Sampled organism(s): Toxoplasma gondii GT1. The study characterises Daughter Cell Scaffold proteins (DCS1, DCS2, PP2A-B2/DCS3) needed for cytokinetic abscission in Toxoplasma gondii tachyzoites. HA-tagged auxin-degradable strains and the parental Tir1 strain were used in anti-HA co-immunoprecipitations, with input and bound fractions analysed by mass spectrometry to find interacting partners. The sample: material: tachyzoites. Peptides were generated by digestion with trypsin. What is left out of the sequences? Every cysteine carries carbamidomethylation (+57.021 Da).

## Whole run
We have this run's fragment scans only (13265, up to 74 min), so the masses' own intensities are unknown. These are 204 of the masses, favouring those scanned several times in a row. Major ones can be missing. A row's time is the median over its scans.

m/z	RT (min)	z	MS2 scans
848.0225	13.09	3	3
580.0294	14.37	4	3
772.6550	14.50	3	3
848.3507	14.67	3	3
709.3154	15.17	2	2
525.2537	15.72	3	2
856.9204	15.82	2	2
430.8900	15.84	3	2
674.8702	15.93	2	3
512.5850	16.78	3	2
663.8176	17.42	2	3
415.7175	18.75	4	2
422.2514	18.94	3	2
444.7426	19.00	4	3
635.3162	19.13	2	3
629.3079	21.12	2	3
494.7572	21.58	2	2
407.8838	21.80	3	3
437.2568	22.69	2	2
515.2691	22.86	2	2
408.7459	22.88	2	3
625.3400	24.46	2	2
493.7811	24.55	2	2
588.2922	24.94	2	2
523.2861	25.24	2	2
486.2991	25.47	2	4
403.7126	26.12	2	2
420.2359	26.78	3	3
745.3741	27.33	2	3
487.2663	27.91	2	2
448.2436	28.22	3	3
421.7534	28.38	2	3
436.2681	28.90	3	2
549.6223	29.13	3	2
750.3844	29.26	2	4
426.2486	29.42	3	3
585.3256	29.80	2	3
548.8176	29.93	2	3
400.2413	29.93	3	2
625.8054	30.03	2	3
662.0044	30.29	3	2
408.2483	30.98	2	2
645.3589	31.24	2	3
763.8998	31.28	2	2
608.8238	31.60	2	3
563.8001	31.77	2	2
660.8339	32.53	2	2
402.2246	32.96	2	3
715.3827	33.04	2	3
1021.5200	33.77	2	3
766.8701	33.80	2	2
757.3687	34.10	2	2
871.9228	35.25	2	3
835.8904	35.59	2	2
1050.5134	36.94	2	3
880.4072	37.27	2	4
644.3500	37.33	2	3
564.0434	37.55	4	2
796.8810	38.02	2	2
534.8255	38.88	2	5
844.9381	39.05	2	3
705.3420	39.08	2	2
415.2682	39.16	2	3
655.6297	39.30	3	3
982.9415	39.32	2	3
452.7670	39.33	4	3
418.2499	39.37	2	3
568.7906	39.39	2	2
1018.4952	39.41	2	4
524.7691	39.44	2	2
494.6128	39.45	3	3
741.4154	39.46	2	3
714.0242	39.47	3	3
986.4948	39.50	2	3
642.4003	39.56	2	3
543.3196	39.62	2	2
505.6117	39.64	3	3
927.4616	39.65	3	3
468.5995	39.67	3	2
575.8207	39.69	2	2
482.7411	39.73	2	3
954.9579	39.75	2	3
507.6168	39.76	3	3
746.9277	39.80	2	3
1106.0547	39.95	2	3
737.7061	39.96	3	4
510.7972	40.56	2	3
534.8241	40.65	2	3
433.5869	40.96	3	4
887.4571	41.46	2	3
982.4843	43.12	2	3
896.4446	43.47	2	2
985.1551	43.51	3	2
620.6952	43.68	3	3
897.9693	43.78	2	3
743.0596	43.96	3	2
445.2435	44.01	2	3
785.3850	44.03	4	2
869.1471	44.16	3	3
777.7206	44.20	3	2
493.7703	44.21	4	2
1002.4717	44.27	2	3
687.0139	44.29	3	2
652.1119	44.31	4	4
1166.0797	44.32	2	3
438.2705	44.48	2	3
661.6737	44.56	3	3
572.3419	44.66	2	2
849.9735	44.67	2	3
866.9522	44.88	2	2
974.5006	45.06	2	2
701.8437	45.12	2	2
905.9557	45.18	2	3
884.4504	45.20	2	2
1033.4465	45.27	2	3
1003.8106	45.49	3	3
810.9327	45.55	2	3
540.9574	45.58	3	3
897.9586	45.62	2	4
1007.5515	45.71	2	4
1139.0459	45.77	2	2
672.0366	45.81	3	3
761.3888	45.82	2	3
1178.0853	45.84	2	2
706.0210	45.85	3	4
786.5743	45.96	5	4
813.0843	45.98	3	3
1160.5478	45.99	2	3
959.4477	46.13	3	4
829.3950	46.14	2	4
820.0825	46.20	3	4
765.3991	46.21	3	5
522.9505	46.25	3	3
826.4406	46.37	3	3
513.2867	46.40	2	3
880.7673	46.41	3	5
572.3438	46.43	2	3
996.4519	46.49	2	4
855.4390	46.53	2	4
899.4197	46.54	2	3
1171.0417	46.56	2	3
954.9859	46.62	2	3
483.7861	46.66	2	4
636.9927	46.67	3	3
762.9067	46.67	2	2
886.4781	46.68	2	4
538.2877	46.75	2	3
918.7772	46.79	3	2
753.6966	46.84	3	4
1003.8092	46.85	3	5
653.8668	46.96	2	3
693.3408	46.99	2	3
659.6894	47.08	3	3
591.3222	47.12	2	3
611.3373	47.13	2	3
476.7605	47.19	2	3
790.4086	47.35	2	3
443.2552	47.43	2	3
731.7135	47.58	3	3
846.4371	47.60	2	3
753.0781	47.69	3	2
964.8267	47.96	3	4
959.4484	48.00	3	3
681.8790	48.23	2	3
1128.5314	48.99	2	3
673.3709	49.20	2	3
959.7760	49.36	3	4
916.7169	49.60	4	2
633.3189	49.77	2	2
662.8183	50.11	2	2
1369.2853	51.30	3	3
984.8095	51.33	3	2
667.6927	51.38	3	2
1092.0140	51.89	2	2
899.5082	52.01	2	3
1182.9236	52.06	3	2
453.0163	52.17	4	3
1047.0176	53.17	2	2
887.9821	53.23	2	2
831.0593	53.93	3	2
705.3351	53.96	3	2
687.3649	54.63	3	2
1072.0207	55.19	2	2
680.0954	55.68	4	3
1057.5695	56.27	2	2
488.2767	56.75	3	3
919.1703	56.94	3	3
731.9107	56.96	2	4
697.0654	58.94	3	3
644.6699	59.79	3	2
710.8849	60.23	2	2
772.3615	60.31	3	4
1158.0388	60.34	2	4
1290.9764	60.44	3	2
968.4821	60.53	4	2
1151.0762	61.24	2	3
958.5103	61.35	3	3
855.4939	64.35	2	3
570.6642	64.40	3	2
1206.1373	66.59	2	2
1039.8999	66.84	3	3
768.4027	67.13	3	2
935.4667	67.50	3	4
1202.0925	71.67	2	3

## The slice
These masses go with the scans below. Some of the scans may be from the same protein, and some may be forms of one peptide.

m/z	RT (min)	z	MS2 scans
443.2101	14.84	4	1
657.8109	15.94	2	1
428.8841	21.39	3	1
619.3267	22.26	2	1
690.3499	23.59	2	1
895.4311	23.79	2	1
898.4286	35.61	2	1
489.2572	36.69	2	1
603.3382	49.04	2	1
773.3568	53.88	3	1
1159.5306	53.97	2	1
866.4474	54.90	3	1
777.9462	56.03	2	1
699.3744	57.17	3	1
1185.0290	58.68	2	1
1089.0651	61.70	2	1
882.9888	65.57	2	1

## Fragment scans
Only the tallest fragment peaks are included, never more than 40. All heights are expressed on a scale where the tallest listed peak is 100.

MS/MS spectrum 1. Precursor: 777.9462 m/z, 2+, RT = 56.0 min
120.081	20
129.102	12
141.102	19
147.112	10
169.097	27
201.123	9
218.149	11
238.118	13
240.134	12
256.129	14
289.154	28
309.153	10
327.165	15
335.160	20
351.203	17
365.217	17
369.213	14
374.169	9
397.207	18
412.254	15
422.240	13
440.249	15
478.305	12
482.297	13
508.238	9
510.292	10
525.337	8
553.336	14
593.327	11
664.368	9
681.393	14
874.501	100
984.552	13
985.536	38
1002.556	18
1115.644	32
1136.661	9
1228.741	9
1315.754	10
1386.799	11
Likeliest peptide: APASLLQPLADIFAK (confident)
Annotated peaks:
120.081	20	immonium F
129.102	12	y1-18
141.102	19	a2
147.112	10	y1
169.097	27	b2
201.123	9	y2-17
218.149	11	y2
238.118	13	internal PAS-18
240.134	12	b3
256.129	14	internal PAS
289.154	28	?
309.153	10	b4-18
327.165	15	b4
335.160	20	?
351.203	17	?
365.217	17	y3
369.213	14	internal PASL
374.169	9	?
397.207	18	internal PLAD
412.254	15	a5
422.240	13	b5-18
440.249	15	b5
478.305	12	y4
482.297	13	internal PASLL
508.238	9	?
510.292	10	internal PLADI
525.337	8	a6
553.336	14	b6
593.327	11	y5
664.368	9	y6
681.393	14	b7
874.501	100	y8
984.552	13	y9-18
985.536	38	y9-17
1002.556	18	y9
1115.644	32	y10
1136.661	9	?
1228.741	9	y11
1315.754	10	y12
1386.799	11	y13

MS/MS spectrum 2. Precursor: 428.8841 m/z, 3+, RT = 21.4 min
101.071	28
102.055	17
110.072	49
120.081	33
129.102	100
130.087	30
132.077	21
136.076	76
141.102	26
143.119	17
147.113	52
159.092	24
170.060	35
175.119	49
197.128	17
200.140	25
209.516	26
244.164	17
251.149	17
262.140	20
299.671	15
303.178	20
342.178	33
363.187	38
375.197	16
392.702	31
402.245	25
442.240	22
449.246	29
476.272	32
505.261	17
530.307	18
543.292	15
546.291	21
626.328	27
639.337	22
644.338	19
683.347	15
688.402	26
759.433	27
Likeliest peptide: NCLLTHVDGQK (confident)
Annotated peaks:
101.071	28	immonium Q
102.055	17	?
110.072	49	immonium H
120.081	33	?
129.102	100	y1-18
130.087	30	y1-17
132.077	21	?
136.076	76	?
141.102	26	?
143.119	17	?
147.113	52	y1
159.092	24	?
170.060	35	?
175.119	49	?
197.128	17	?
200.140	25	?
209.516	26	?
244.164	17	?
251.149	17	?
262.140	20	?
299.671	15	?
303.178	20	?
342.178	33	y6^2
363.187	38	?
375.197	16	?
392.702	31	y7^2
402.245	25	?
442.240	22	?
449.246	29	y8^2
476.272	32	?
505.261	17	?
530.307	18	?
543.292	15	?
546.291	21	y5
626.328	27	?
639.337	22	?
644.338	19	?
683.347	15	y6
688.402	26	?
759.433	27	?

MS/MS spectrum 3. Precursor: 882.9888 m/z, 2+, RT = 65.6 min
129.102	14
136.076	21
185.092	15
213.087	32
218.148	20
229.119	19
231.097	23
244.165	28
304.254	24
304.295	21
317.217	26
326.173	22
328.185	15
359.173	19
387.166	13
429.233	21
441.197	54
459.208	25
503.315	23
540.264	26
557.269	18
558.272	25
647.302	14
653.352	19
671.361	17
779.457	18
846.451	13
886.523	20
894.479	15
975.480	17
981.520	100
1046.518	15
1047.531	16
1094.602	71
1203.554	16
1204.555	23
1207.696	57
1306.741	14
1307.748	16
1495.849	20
Likeliest peptide: ETLDVLLSDLYSVVAK (confident)
Annotated peaks:
129.102	14	y1-18
136.076	21	immonium Y
185.092	15	?
213.087	32	b2-18
218.148	20	y2
229.119	19	internal LD
231.097	23	b2
244.165	28	?
304.254	24	?
304.295	21	?
317.217	26	y3
326.173	22	b3-18
328.185	15	internal LDV
359.173	19	?
387.166	13	?
429.233	21	internal TLDV
441.197	54	b4-18
459.208	25	b4
503.315	23	y5
540.264	26	b5-18
557.269	18	?
558.272	25	b5
647.302	14	?
653.352	19	b6-18
671.361	17	b6
779.457	18	y7
846.451	13	?
886.523	20	?
894.479	15	y8
975.480	17	?
981.520	100	y9
1046.518	15	?
1047.531	16	?
1094.602	71	y10
1203.554	16	?
1204.555	23	?
1207.696	57	y11
1306.741	14	y12
1307.748	16	y12 isotope
1495.849	20	?

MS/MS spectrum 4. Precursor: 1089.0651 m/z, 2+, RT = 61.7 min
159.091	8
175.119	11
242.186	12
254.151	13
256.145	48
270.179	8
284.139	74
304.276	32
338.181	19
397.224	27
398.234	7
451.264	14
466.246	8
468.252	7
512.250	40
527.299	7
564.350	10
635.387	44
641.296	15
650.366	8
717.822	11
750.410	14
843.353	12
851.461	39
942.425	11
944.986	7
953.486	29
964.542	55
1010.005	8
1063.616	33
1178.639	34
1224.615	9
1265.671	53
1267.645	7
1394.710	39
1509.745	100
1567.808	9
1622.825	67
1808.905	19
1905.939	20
Likeliest peptide: ASLPWLDESDVLTDALLYR (confident)
Annotated peaks:
159.091	8	immonium W
175.119	11	y1
242.186	12	?
254.151	13	b3-18
256.145	48	internal PW-28
270.179	8	?
284.139	74	internal PW
304.276	32	?
338.181	19	y2
397.224	27	internal LPW
398.234	7	?
451.264	14	y3
466.246	8	?
468.252	7	?
512.250	40	internal PWLD
527.299	7	?
564.350	10	y4
635.387	44	y5
641.296	15	internal PWLDE
650.366	8	b6-18
717.822	11	?
750.410	14	y6
843.353	12	?
851.461	39	y7
942.425	11	?
944.986	7	?
953.486	29	y16^2
964.542	55	y8
1010.005	8	?
1063.616	33	y9
1178.639	34	y10
1224.615	9	?
1265.671	53	y11
1267.645	7	?
1394.710	39	y12
1509.745	100	y13
1567.808	9	?
1622.825	67	y14
1808.905	19	y15
1905.939	20	y16

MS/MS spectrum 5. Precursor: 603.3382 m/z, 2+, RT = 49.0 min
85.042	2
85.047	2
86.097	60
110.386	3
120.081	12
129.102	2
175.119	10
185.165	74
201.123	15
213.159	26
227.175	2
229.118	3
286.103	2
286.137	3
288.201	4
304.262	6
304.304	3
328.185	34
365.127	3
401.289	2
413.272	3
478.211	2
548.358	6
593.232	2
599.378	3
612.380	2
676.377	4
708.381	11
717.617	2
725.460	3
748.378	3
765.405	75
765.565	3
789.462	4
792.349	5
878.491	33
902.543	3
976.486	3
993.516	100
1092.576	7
Likeliest peptide: LVDIGCFILR (confident)
Annotated peaks:
85.042	2	?
85.047	2	?
86.097	60	immonium L/I
110.386	3	?
120.081	12	immonium F
129.102	2	?
175.119	10	y1
185.165	74	a2
201.123	15	internal DI-28
213.159	26	b2
227.175	2	internal IL
229.118	3	internal DI
286.103	2	?
286.137	3	internal DIG
288.201	4	y2
304.262	6	?
304.304	3	?
328.185	34	b3
365.127	3	internal GCF
401.289	2	y3
413.272	3	?
478.211	2	internal IGCF
548.358	6	y4
593.232	2	?
599.378	3	?
612.380	2	?
676.377	4	?
708.381	11	y5
717.617	2	?
725.460	3	?
748.378	3	y6-17
765.405	75	y6
765.565	3	?
789.462	4	?
792.349	5	?
878.491	33	y7
902.543	3	?
976.486	3	y8-17
993.516	100	y8
1092.576	7	y9

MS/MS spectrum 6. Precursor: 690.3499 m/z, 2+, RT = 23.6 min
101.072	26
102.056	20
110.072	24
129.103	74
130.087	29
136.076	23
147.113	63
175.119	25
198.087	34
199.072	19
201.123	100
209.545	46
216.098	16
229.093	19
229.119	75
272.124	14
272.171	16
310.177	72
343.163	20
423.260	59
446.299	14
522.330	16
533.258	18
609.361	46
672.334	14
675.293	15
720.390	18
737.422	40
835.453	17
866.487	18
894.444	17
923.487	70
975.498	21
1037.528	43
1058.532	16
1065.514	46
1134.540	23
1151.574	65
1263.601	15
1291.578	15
Likeliest peptide: VENNGEQSVLYK (probable)
Annotated peaks:
101.072	26	immonium Q
102.056	20	immonium E
110.072	24	?
129.103	74	y1-18
130.087	29	y1-17
136.076	23	immonium Y
147.113	63	y1
175.119	25	?
198.087	34	internal QS-18
199.072	19	?
201.123	100	a2
209.545	46	?
216.098	16	internal QS
229.093	19	internal NN
229.119	75	b2
272.124	14	?
272.171	16	?
310.177	72	y2
343.163	20	b3
423.260	59	y3
446.299	14	?
522.330	16	y4
533.258	18	?
609.361	46	y5
672.334	14	?
675.293	15	?
720.390	18	y6-17
737.422	40	y6
835.453	17	?
866.487	18	?
894.444	17	?
923.487	70	y8
975.498	21	?
1037.528	43	y9
1058.532	16	?
1065.514	46	?
1134.540	23	y10-17
1151.574	65	y10
1263.601	15	?
1291.578	15	?

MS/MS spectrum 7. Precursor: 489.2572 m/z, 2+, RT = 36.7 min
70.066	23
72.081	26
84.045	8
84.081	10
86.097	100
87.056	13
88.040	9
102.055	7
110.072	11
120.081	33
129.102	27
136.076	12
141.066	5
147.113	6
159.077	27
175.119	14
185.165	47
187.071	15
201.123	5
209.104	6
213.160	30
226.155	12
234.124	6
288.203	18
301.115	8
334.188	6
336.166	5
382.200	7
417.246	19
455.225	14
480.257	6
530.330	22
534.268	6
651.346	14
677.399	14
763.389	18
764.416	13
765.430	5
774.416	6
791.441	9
Likeliest peptide: DANFIEIR (confident)
Annotated peaks:
70.066	23	?
72.081	26	?
84.045	8	immonium E-18
84.081	10	?
86.097	100	immonium L/I
87.056	13	immonium N
88.040	9	a1
102.055	7	immonium E
110.072	11	?
120.081	33	immonium F
129.102	27	?
136.076	12	?
141.066	5	?
147.113	6	?
159.077	27	a2
175.119	14	y1
185.165	47	?
187.071	15	b2
201.123	5	?
209.104	6	?
213.160	30	?
226.155	12	?
234.124	6	?
288.203	18	y2
301.115	8	b3
334.188	6	?
336.166	5	?
382.200	7	?
417.246	19	y3
455.225	14	?
480.257	6	parent-18^2
530.330	22	y4
534.268	6	?
651.346	14	?
677.399	14	y5
763.389	18	?
764.416	13	?
765.430	5	?
774.416	6	y6-17
791.441	9	y6

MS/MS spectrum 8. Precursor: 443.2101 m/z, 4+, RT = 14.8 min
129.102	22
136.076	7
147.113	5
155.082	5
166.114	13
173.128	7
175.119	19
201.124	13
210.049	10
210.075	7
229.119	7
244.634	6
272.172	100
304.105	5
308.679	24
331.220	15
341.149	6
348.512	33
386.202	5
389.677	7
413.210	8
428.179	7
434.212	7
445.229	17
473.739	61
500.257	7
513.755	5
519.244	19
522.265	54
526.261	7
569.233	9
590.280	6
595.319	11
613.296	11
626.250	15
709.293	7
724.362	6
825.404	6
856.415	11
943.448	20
Likeliest peptide: DSHTGAGTPGGTDVADRR (probable)
Annotated peaks:
129.102	22	?
136.076	7	?
147.113	5	?
155.082	5	internal PG
166.114	13	y2^2
173.128	7	?
175.119	19	y1
201.124	13	?
210.049	10	?
210.075	7	?
229.119	7	?
244.634	6	?
272.172	100	?
304.105	5	?
308.679	24	y5^2
331.220	15	y2
341.149	6	?
348.512	33	y10^3
386.202	5	?
389.677	7	?
413.210	8	?
428.179	7	internal PGGTD
434.212	7	?
445.229	17	y8^2
473.739	61	y9^2
500.257	7	y4-17
513.755	5	y10-17^2
519.244	19	?
522.265	54	y10^2
526.261	7	?
569.233	9	b6
590.280	6	?
595.319	11	?
613.296	11	?
626.250	15	b7
709.293	7	b8-18
724.362	6	?
825.404	6	?
856.415	11	?
943.448	20	?

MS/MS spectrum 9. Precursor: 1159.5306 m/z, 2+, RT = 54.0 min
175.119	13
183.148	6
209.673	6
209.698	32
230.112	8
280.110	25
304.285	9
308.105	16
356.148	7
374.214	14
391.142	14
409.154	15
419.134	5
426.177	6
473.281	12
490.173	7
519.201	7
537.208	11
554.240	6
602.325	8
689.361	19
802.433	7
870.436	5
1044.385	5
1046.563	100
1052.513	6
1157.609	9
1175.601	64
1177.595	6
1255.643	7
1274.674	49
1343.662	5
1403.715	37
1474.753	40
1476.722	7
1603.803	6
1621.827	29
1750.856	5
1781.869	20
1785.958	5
Likeliest peptide: CFTQCFAEVEPFLSEVAQR (confident)
Annotated peaks:
175.119	13	y1
183.148	6	?
209.673	6	?
209.698	32	?
230.112	8	internal TQ
280.110	25	a2
304.285	9	?
308.105	16	b2
356.148	7	?
374.214	14	y3
391.142	14	b3-18
409.154	15	b3
419.134	5	?
426.177	6	?
473.281	12	y4
490.173	7	?
519.201	7	b4-18
537.208	11	b4
554.240	6	?
602.325	8	y5
689.361	19	y6
802.433	7	y7
870.436	5	?
1044.385	5	b8
1046.563	100	y9
1052.513	6	?
1157.609	9	y10-18
1175.601	64	y10
1177.595	6	?
1255.643	7	?
1274.674	49	y11
1343.662	5	?
1403.715	37	y12
1474.753	40	y13
1476.722	7	?
1603.803	6	y14-18
1621.827	29	y14
1750.856	5	?
1781.869	20	y15
1785.958	5	?

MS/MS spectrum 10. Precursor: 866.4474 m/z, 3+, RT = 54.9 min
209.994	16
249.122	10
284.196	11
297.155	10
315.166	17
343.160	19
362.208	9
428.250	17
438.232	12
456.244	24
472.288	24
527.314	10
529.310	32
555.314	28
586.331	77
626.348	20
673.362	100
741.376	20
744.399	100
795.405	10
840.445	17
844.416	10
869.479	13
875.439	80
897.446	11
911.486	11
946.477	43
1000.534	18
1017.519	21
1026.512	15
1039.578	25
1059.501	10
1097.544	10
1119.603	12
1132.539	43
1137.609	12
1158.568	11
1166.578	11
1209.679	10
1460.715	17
Likeliest peptide: GDGLLVADPLSVGGTLDAAMASGGPTVR (confident)
Annotated peaks:
209.994	16	?
249.122	10	?
284.196	11	internal GLL
297.155	10	?
315.166	17	a4
343.160	19	b4
362.208	9	?
428.250	17	a5
438.232	12	?
456.244	24	b5
472.288	24	y4
527.314	10	?
529.310	32	y5
555.314	28	b6
586.331	77	y6
626.348	20	b7
673.362	100	y7
741.376	20	b8
744.399	100	y8
795.405	10	?
840.445	17	?
844.416	10	?
869.479	13	?
875.439	80	y9
897.446	11	?
911.486	11	?
946.477	43	y10
1000.534	18	?
1017.519	21	y11
1026.512	15	?
1039.578	25	?
1059.501	10	?
1097.544	10	?
1119.603	12	b12-18
1132.539	43	y12
1137.609	12	b12
1158.568	11	?
1166.578	11	?
1209.679	10	?
1460.715	17	y16

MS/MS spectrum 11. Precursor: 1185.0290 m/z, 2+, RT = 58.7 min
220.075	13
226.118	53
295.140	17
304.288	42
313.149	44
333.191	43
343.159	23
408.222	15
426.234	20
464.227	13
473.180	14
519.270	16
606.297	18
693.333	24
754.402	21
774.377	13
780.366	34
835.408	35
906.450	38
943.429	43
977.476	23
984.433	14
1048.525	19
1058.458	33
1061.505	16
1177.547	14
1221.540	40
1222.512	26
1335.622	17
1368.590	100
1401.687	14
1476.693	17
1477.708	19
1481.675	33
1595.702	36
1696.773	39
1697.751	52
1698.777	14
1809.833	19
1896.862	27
Likeliest peptide: CSPQSLTNIFYDYSSSWWK (confident)
Annotated peaks:
220.075	13	a2
226.118	53	internal PQ
295.140	17	internal SPQ-18
304.288	42	?
313.149	44	internal SPQ
333.191	43	y2
343.159	23	?
408.222	15	?
426.234	20	internal PQSL
464.227	13	?
473.180	14	b4
519.270	16	y3
606.297	18	y4
693.333	24	y5
754.402	21	?
774.377	13	?
780.366	34	y6
835.408	35	?
906.450	38	?
943.429	43	y7
977.476	23	?
984.433	14	b9-17
1048.525	19	?
1058.458	33	y8
1061.505	16	y17^2
1177.547	14	?
1221.540	40	?
1222.512	26	?
1335.622	17	?
1368.590	100	y10
1401.687	14	?
1476.693	17	?
1477.708	19	?
1481.675	33	y11
1595.702	36	y12
1696.773	39	y13
1697.751	52	?
1698.777	14	?
1809.833	19	y14
1896.862	27	y15

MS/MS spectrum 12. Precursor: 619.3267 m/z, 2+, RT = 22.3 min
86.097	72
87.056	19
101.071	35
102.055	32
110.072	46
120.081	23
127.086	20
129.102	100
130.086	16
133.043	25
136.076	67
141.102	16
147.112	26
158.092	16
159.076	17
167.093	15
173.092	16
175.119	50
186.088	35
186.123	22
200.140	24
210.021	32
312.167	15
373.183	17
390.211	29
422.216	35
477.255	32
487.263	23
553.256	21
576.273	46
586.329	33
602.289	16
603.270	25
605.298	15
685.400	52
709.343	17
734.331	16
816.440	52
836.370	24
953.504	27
Likeliest peptide: unknown

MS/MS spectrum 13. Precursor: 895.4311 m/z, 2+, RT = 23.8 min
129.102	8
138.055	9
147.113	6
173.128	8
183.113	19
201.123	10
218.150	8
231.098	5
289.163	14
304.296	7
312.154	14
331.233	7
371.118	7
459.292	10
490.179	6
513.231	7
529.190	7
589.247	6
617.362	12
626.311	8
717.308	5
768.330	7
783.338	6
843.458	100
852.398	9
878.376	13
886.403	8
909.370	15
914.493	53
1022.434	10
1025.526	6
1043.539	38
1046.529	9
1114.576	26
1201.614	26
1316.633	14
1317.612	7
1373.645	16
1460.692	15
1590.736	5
Likeliest peptide: VTESGDSAEAPESAQLAK (confident)
Annotated peaks:
129.102	8	y1-18
138.055	9	?
147.113	6	y1
173.128	8	a2
183.113	19	b2-18
201.123	10	b2
218.150	8	y2
231.098	5	internal TE
289.163	14	?
304.296	7	?
312.154	14	b3-18
331.233	7	y3
371.118	7	?
459.292	10	y4
490.179	6	?
513.231	7	internal PESAQ
529.190	7	?
589.247	6	b6
617.362	12	y6
626.311	8	internal PESAQL
717.308	5	?
768.330	7	?
783.338	6	?
843.458	100	y8
852.398	9	?
878.376	13	?
886.403	8	?
909.370	15	?
914.493	53	y9
1022.434	10	?
1025.526	6	y10-18
1043.539	38	y10
1046.529	9	?
1114.576	26	y11
1201.614	26	y12
1316.633	14	y13
1317.612	7	?
1373.645	16	y14
1460.692	15	y15
1590.736	5	?

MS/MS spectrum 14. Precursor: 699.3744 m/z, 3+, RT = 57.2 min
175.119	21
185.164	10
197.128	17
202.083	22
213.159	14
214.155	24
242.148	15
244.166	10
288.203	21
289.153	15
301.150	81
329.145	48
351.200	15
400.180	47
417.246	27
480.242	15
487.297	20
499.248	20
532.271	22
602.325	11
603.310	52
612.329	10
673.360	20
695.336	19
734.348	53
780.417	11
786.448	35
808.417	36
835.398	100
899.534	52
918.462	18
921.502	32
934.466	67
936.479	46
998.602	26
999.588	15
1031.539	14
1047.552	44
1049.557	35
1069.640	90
Likeliest peptide: QLPPGVEASGILVTMADELR (confident)
Annotated peaks:
175.119	21	y1
185.164	10	internal LV-28
197.128	17	?
202.083	22	?
213.159	14	internal LV
214.155	24	a2
242.148	15	b2
244.166	10	?
288.203	21	y2
289.153	15	?
301.150	81	?
329.145	48	?
351.200	15	internal PPGV
400.180	47	?
417.246	27	y3
480.242	15	internal PPGVE
487.297	20	?
499.248	20	?
532.271	22	y4
602.325	11	?
603.310	52	y5
612.329	10	?
673.360	20	?
695.336	19	?
734.348	53	y6
780.417	11	?
786.448	35	?
808.417	36	?
835.398	100	y7
899.534	52	?
918.462	18	b10-18
921.502	32	?
934.466	67	y8
936.479	46	b10
998.602	26	?
999.588	15	?
1031.539	14	?
1047.552	44	y9
1049.557	35	b11
1069.640	90	?

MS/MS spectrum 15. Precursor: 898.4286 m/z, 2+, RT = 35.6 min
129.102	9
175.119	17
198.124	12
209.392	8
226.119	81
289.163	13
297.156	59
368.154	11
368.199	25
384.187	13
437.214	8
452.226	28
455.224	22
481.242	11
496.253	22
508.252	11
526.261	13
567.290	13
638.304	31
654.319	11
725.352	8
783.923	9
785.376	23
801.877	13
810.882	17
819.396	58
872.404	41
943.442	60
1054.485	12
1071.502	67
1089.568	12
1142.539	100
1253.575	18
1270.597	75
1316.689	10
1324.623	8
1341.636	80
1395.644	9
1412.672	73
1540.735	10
Likeliest peptide: ASPQAAQAQASFWYNR (confident)
Annotated peaks:
129.102	9	?
175.119	17	y1
198.124	12	internal PQ-28
209.392	8	?
226.119	81	internal PQ
289.163	13	y2
297.156	59	internal PQA
368.154	11	?
368.199	25	?
384.187	13	b4
437.214	8	b5-18
452.226	28	y3
455.224	22	b5
481.242	11	?
496.253	22	internal PQAAQ
508.252	11	b6-18
526.261	13	b6
567.290	13	internal PQAAQA
638.304	31	y4
654.319	11	b7
725.352	8	b8
783.923	9	?
785.376	23	y5
801.877	13	?
810.882	17	y14-17^2
819.396	58	y14^2
872.404	41	y6
943.442	60	y7
1054.485	12	?
1071.502	67	y8
1089.568	12	?
1142.539	100	y9
1253.575	18	y10-17
1270.597	75	y10
1316.689	10	?
1324.623	8	?
1341.636	80	y11
1395.644	9	y12-17
1412.672	73	y12
1540.735	10	y13

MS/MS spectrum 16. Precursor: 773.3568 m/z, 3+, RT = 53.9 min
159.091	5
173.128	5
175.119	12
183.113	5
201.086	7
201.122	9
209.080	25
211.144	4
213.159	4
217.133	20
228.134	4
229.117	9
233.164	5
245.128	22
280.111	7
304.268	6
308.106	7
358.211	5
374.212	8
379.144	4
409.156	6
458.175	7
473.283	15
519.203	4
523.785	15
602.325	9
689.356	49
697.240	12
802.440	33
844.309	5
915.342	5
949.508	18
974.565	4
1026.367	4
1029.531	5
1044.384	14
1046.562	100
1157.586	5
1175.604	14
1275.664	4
Same neutral mass as scan 9, at another charge and at about the same time. Shared peaks include that scan's y1, y3, y4, y5, y6, y7, y9 and y10.
Likeliest peptide: CFTQCFAEVEPFLSEVAQR (confident)
Annotated peaks:
159.091	5	?
173.128	5	internal LS-28
175.119	12	y1
183.113	5	internal LS-18
201.086	7	internal AE
201.122	9	internal LS
209.080	25	?
211.144	4	?
213.159	4	?
217.133	20	internal PF-28
228.134	4	?
229.117	9	internal EV
233.164	5	?
245.128	22	internal PF
280.111	7	a2
304.268	6	?
308.106	7	b2
358.211	5	internal PFL
374.212	8	y3
379.144	4	internal CFA
409.156	6	b3
458.175	7	?
473.283	15	y4
519.203	4	b4-18
523.785	15	y9^2
602.325	9	y5
689.356	49	y6
697.240	12	b5
802.440	33	y7
844.309	5	b6
915.342	5	b7
949.508	18	y8
974.565	4	?
1026.367	4	?
1029.531	5	y9-17
1044.384	14	b8
1046.562	100	y9
1157.586	5	y10-18
1175.604	14	y10
1275.664	4	?

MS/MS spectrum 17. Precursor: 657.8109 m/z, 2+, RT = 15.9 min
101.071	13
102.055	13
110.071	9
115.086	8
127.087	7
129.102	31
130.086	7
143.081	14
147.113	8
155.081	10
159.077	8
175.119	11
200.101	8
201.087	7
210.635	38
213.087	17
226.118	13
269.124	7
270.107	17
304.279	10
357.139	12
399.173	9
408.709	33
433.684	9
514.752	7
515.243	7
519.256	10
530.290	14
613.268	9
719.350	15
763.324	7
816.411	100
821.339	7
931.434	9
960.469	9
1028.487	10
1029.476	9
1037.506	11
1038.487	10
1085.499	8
Likeliest peptide: AASGPDPPSATSEK (confident)
Annotated peaks:
101.071	13	?
102.055	13	immonium E
110.071	9	?
115.086	8	a2
127.087	7	internal GP-28
129.102	31	y1-18
130.086	7	y1-17
143.081	14	b2
147.113	8	y1
155.081	10	internal GP
159.077	8	internal AS
175.119	11	?
200.101	8	?
201.087	7	?
210.635	38	?
213.087	17	internal PD
226.118	13	?
269.124	7	b4-18
270.107	17	internal GPD
304.279	10	?
357.139	12	internal SGPD
399.173	9	?
408.709	33	y8^2
433.684	9	?
514.752	7	y10^2
515.243	7	?
519.256	10	?
530.290	14	?
613.268	9	?
719.350	15	y7
763.324	7	?
816.411	100	y8
821.339	7	?
931.434	9	y9
960.469	9	?
1028.487	10	y10
1029.476	9	?
1037.506	11	?
1038.487	10	?
1085.499	8	y11

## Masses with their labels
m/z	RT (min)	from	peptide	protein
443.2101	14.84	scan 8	DSHTGAGTPGGTDVADRR	AP2 domain transcription factor AP2XII-1 (A0A125YNZ7)
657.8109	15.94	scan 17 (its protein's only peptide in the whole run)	AASGPDPPSATSEK	N-acetyltransferase family protein (A0A125YJQ8) (rests on one peptide)
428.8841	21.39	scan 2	NCLLTHVDGQK	Serine protease (S7W4F3)
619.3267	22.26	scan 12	no label	-
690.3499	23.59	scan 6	VENNGEQSVLYK	SAG-related sequence SRS57 (A0A125YU72)
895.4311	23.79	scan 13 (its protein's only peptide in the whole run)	VTESGDSAEAPESAQLAK	Uncharacterized protein (A0A7J6KCF9) (rests on one peptide)
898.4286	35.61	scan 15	ASPQAAQAQASFWYNR	Uncharacterized protein (S7UJP9)
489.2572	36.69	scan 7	DANFIEIR	SAG-related sequence SRS57 (A0A125YU72)
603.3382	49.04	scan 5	LVDIGCFILR	Uncharacterized protein (S7UJP9)
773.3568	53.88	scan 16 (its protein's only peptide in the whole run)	CFTQCFAEVEPFLSEVAQR	YOU2 family C2C2 zinc finger protein (A0A125YRU4) (rests on one peptide)
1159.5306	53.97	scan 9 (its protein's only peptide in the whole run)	CFTQCFAEVEPFLSEVAQR	YOU2 family C2C2 zinc finger protein (A0A125YRU4) (rests on one peptide)
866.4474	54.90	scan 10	GDGLLVADPLSVGGTLDAAMASGGPTVR	Uncharacterized protein (S7UJP9)
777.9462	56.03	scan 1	APASLLQPLADIFAK	Serine protease (S7W4F3)
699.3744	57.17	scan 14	QLPPGVEASGILVTMADELR	Serine protease (S7W4F3)
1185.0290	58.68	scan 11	CSPQSLTNIFYDYSSSWWK	SAG-related sequence SRS57 (A0A125YU72)
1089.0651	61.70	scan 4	ASLPWLDESDVLTDALLYR	AP2 domain transcription factor AP2XII-1 (A0A125YNZ7)
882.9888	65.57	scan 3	ETLDVLLSDLYSVVAK	AP2 domain transcription factor AP2XII-1 (A0A125YNZ7)

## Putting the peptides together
- Scans 1, 2 and 14: 3 peptides of Serine protease (TGGT1_290840, S7W4F3). These scans cover residues 647-666, 829-843 and 868-878 of its 960 residues.
- Scans 3, 4 and 8: 3 peptides of AP2 domain transcription factor AP2XII-1 (TGGT1_218960, A0A125YNZ7). These scans cover residues 967-984, 1830-1845 and 1961-1979 of its 2283 residues.
- Scans 5, 10 and 15: 3 peptides of Uncharacterized protein (TGGT1_211250, S7UJP9). These scans cover residues 34-71 and 202-217 of its 275 residues.
- Scans 6, 7 and 11: 3 peptides of SAG-related sequence SRS57 (TGGT1_308020, A0A125YU72). These scans cover residues 154-165, 229-236 and 263-281 of its 385 residues.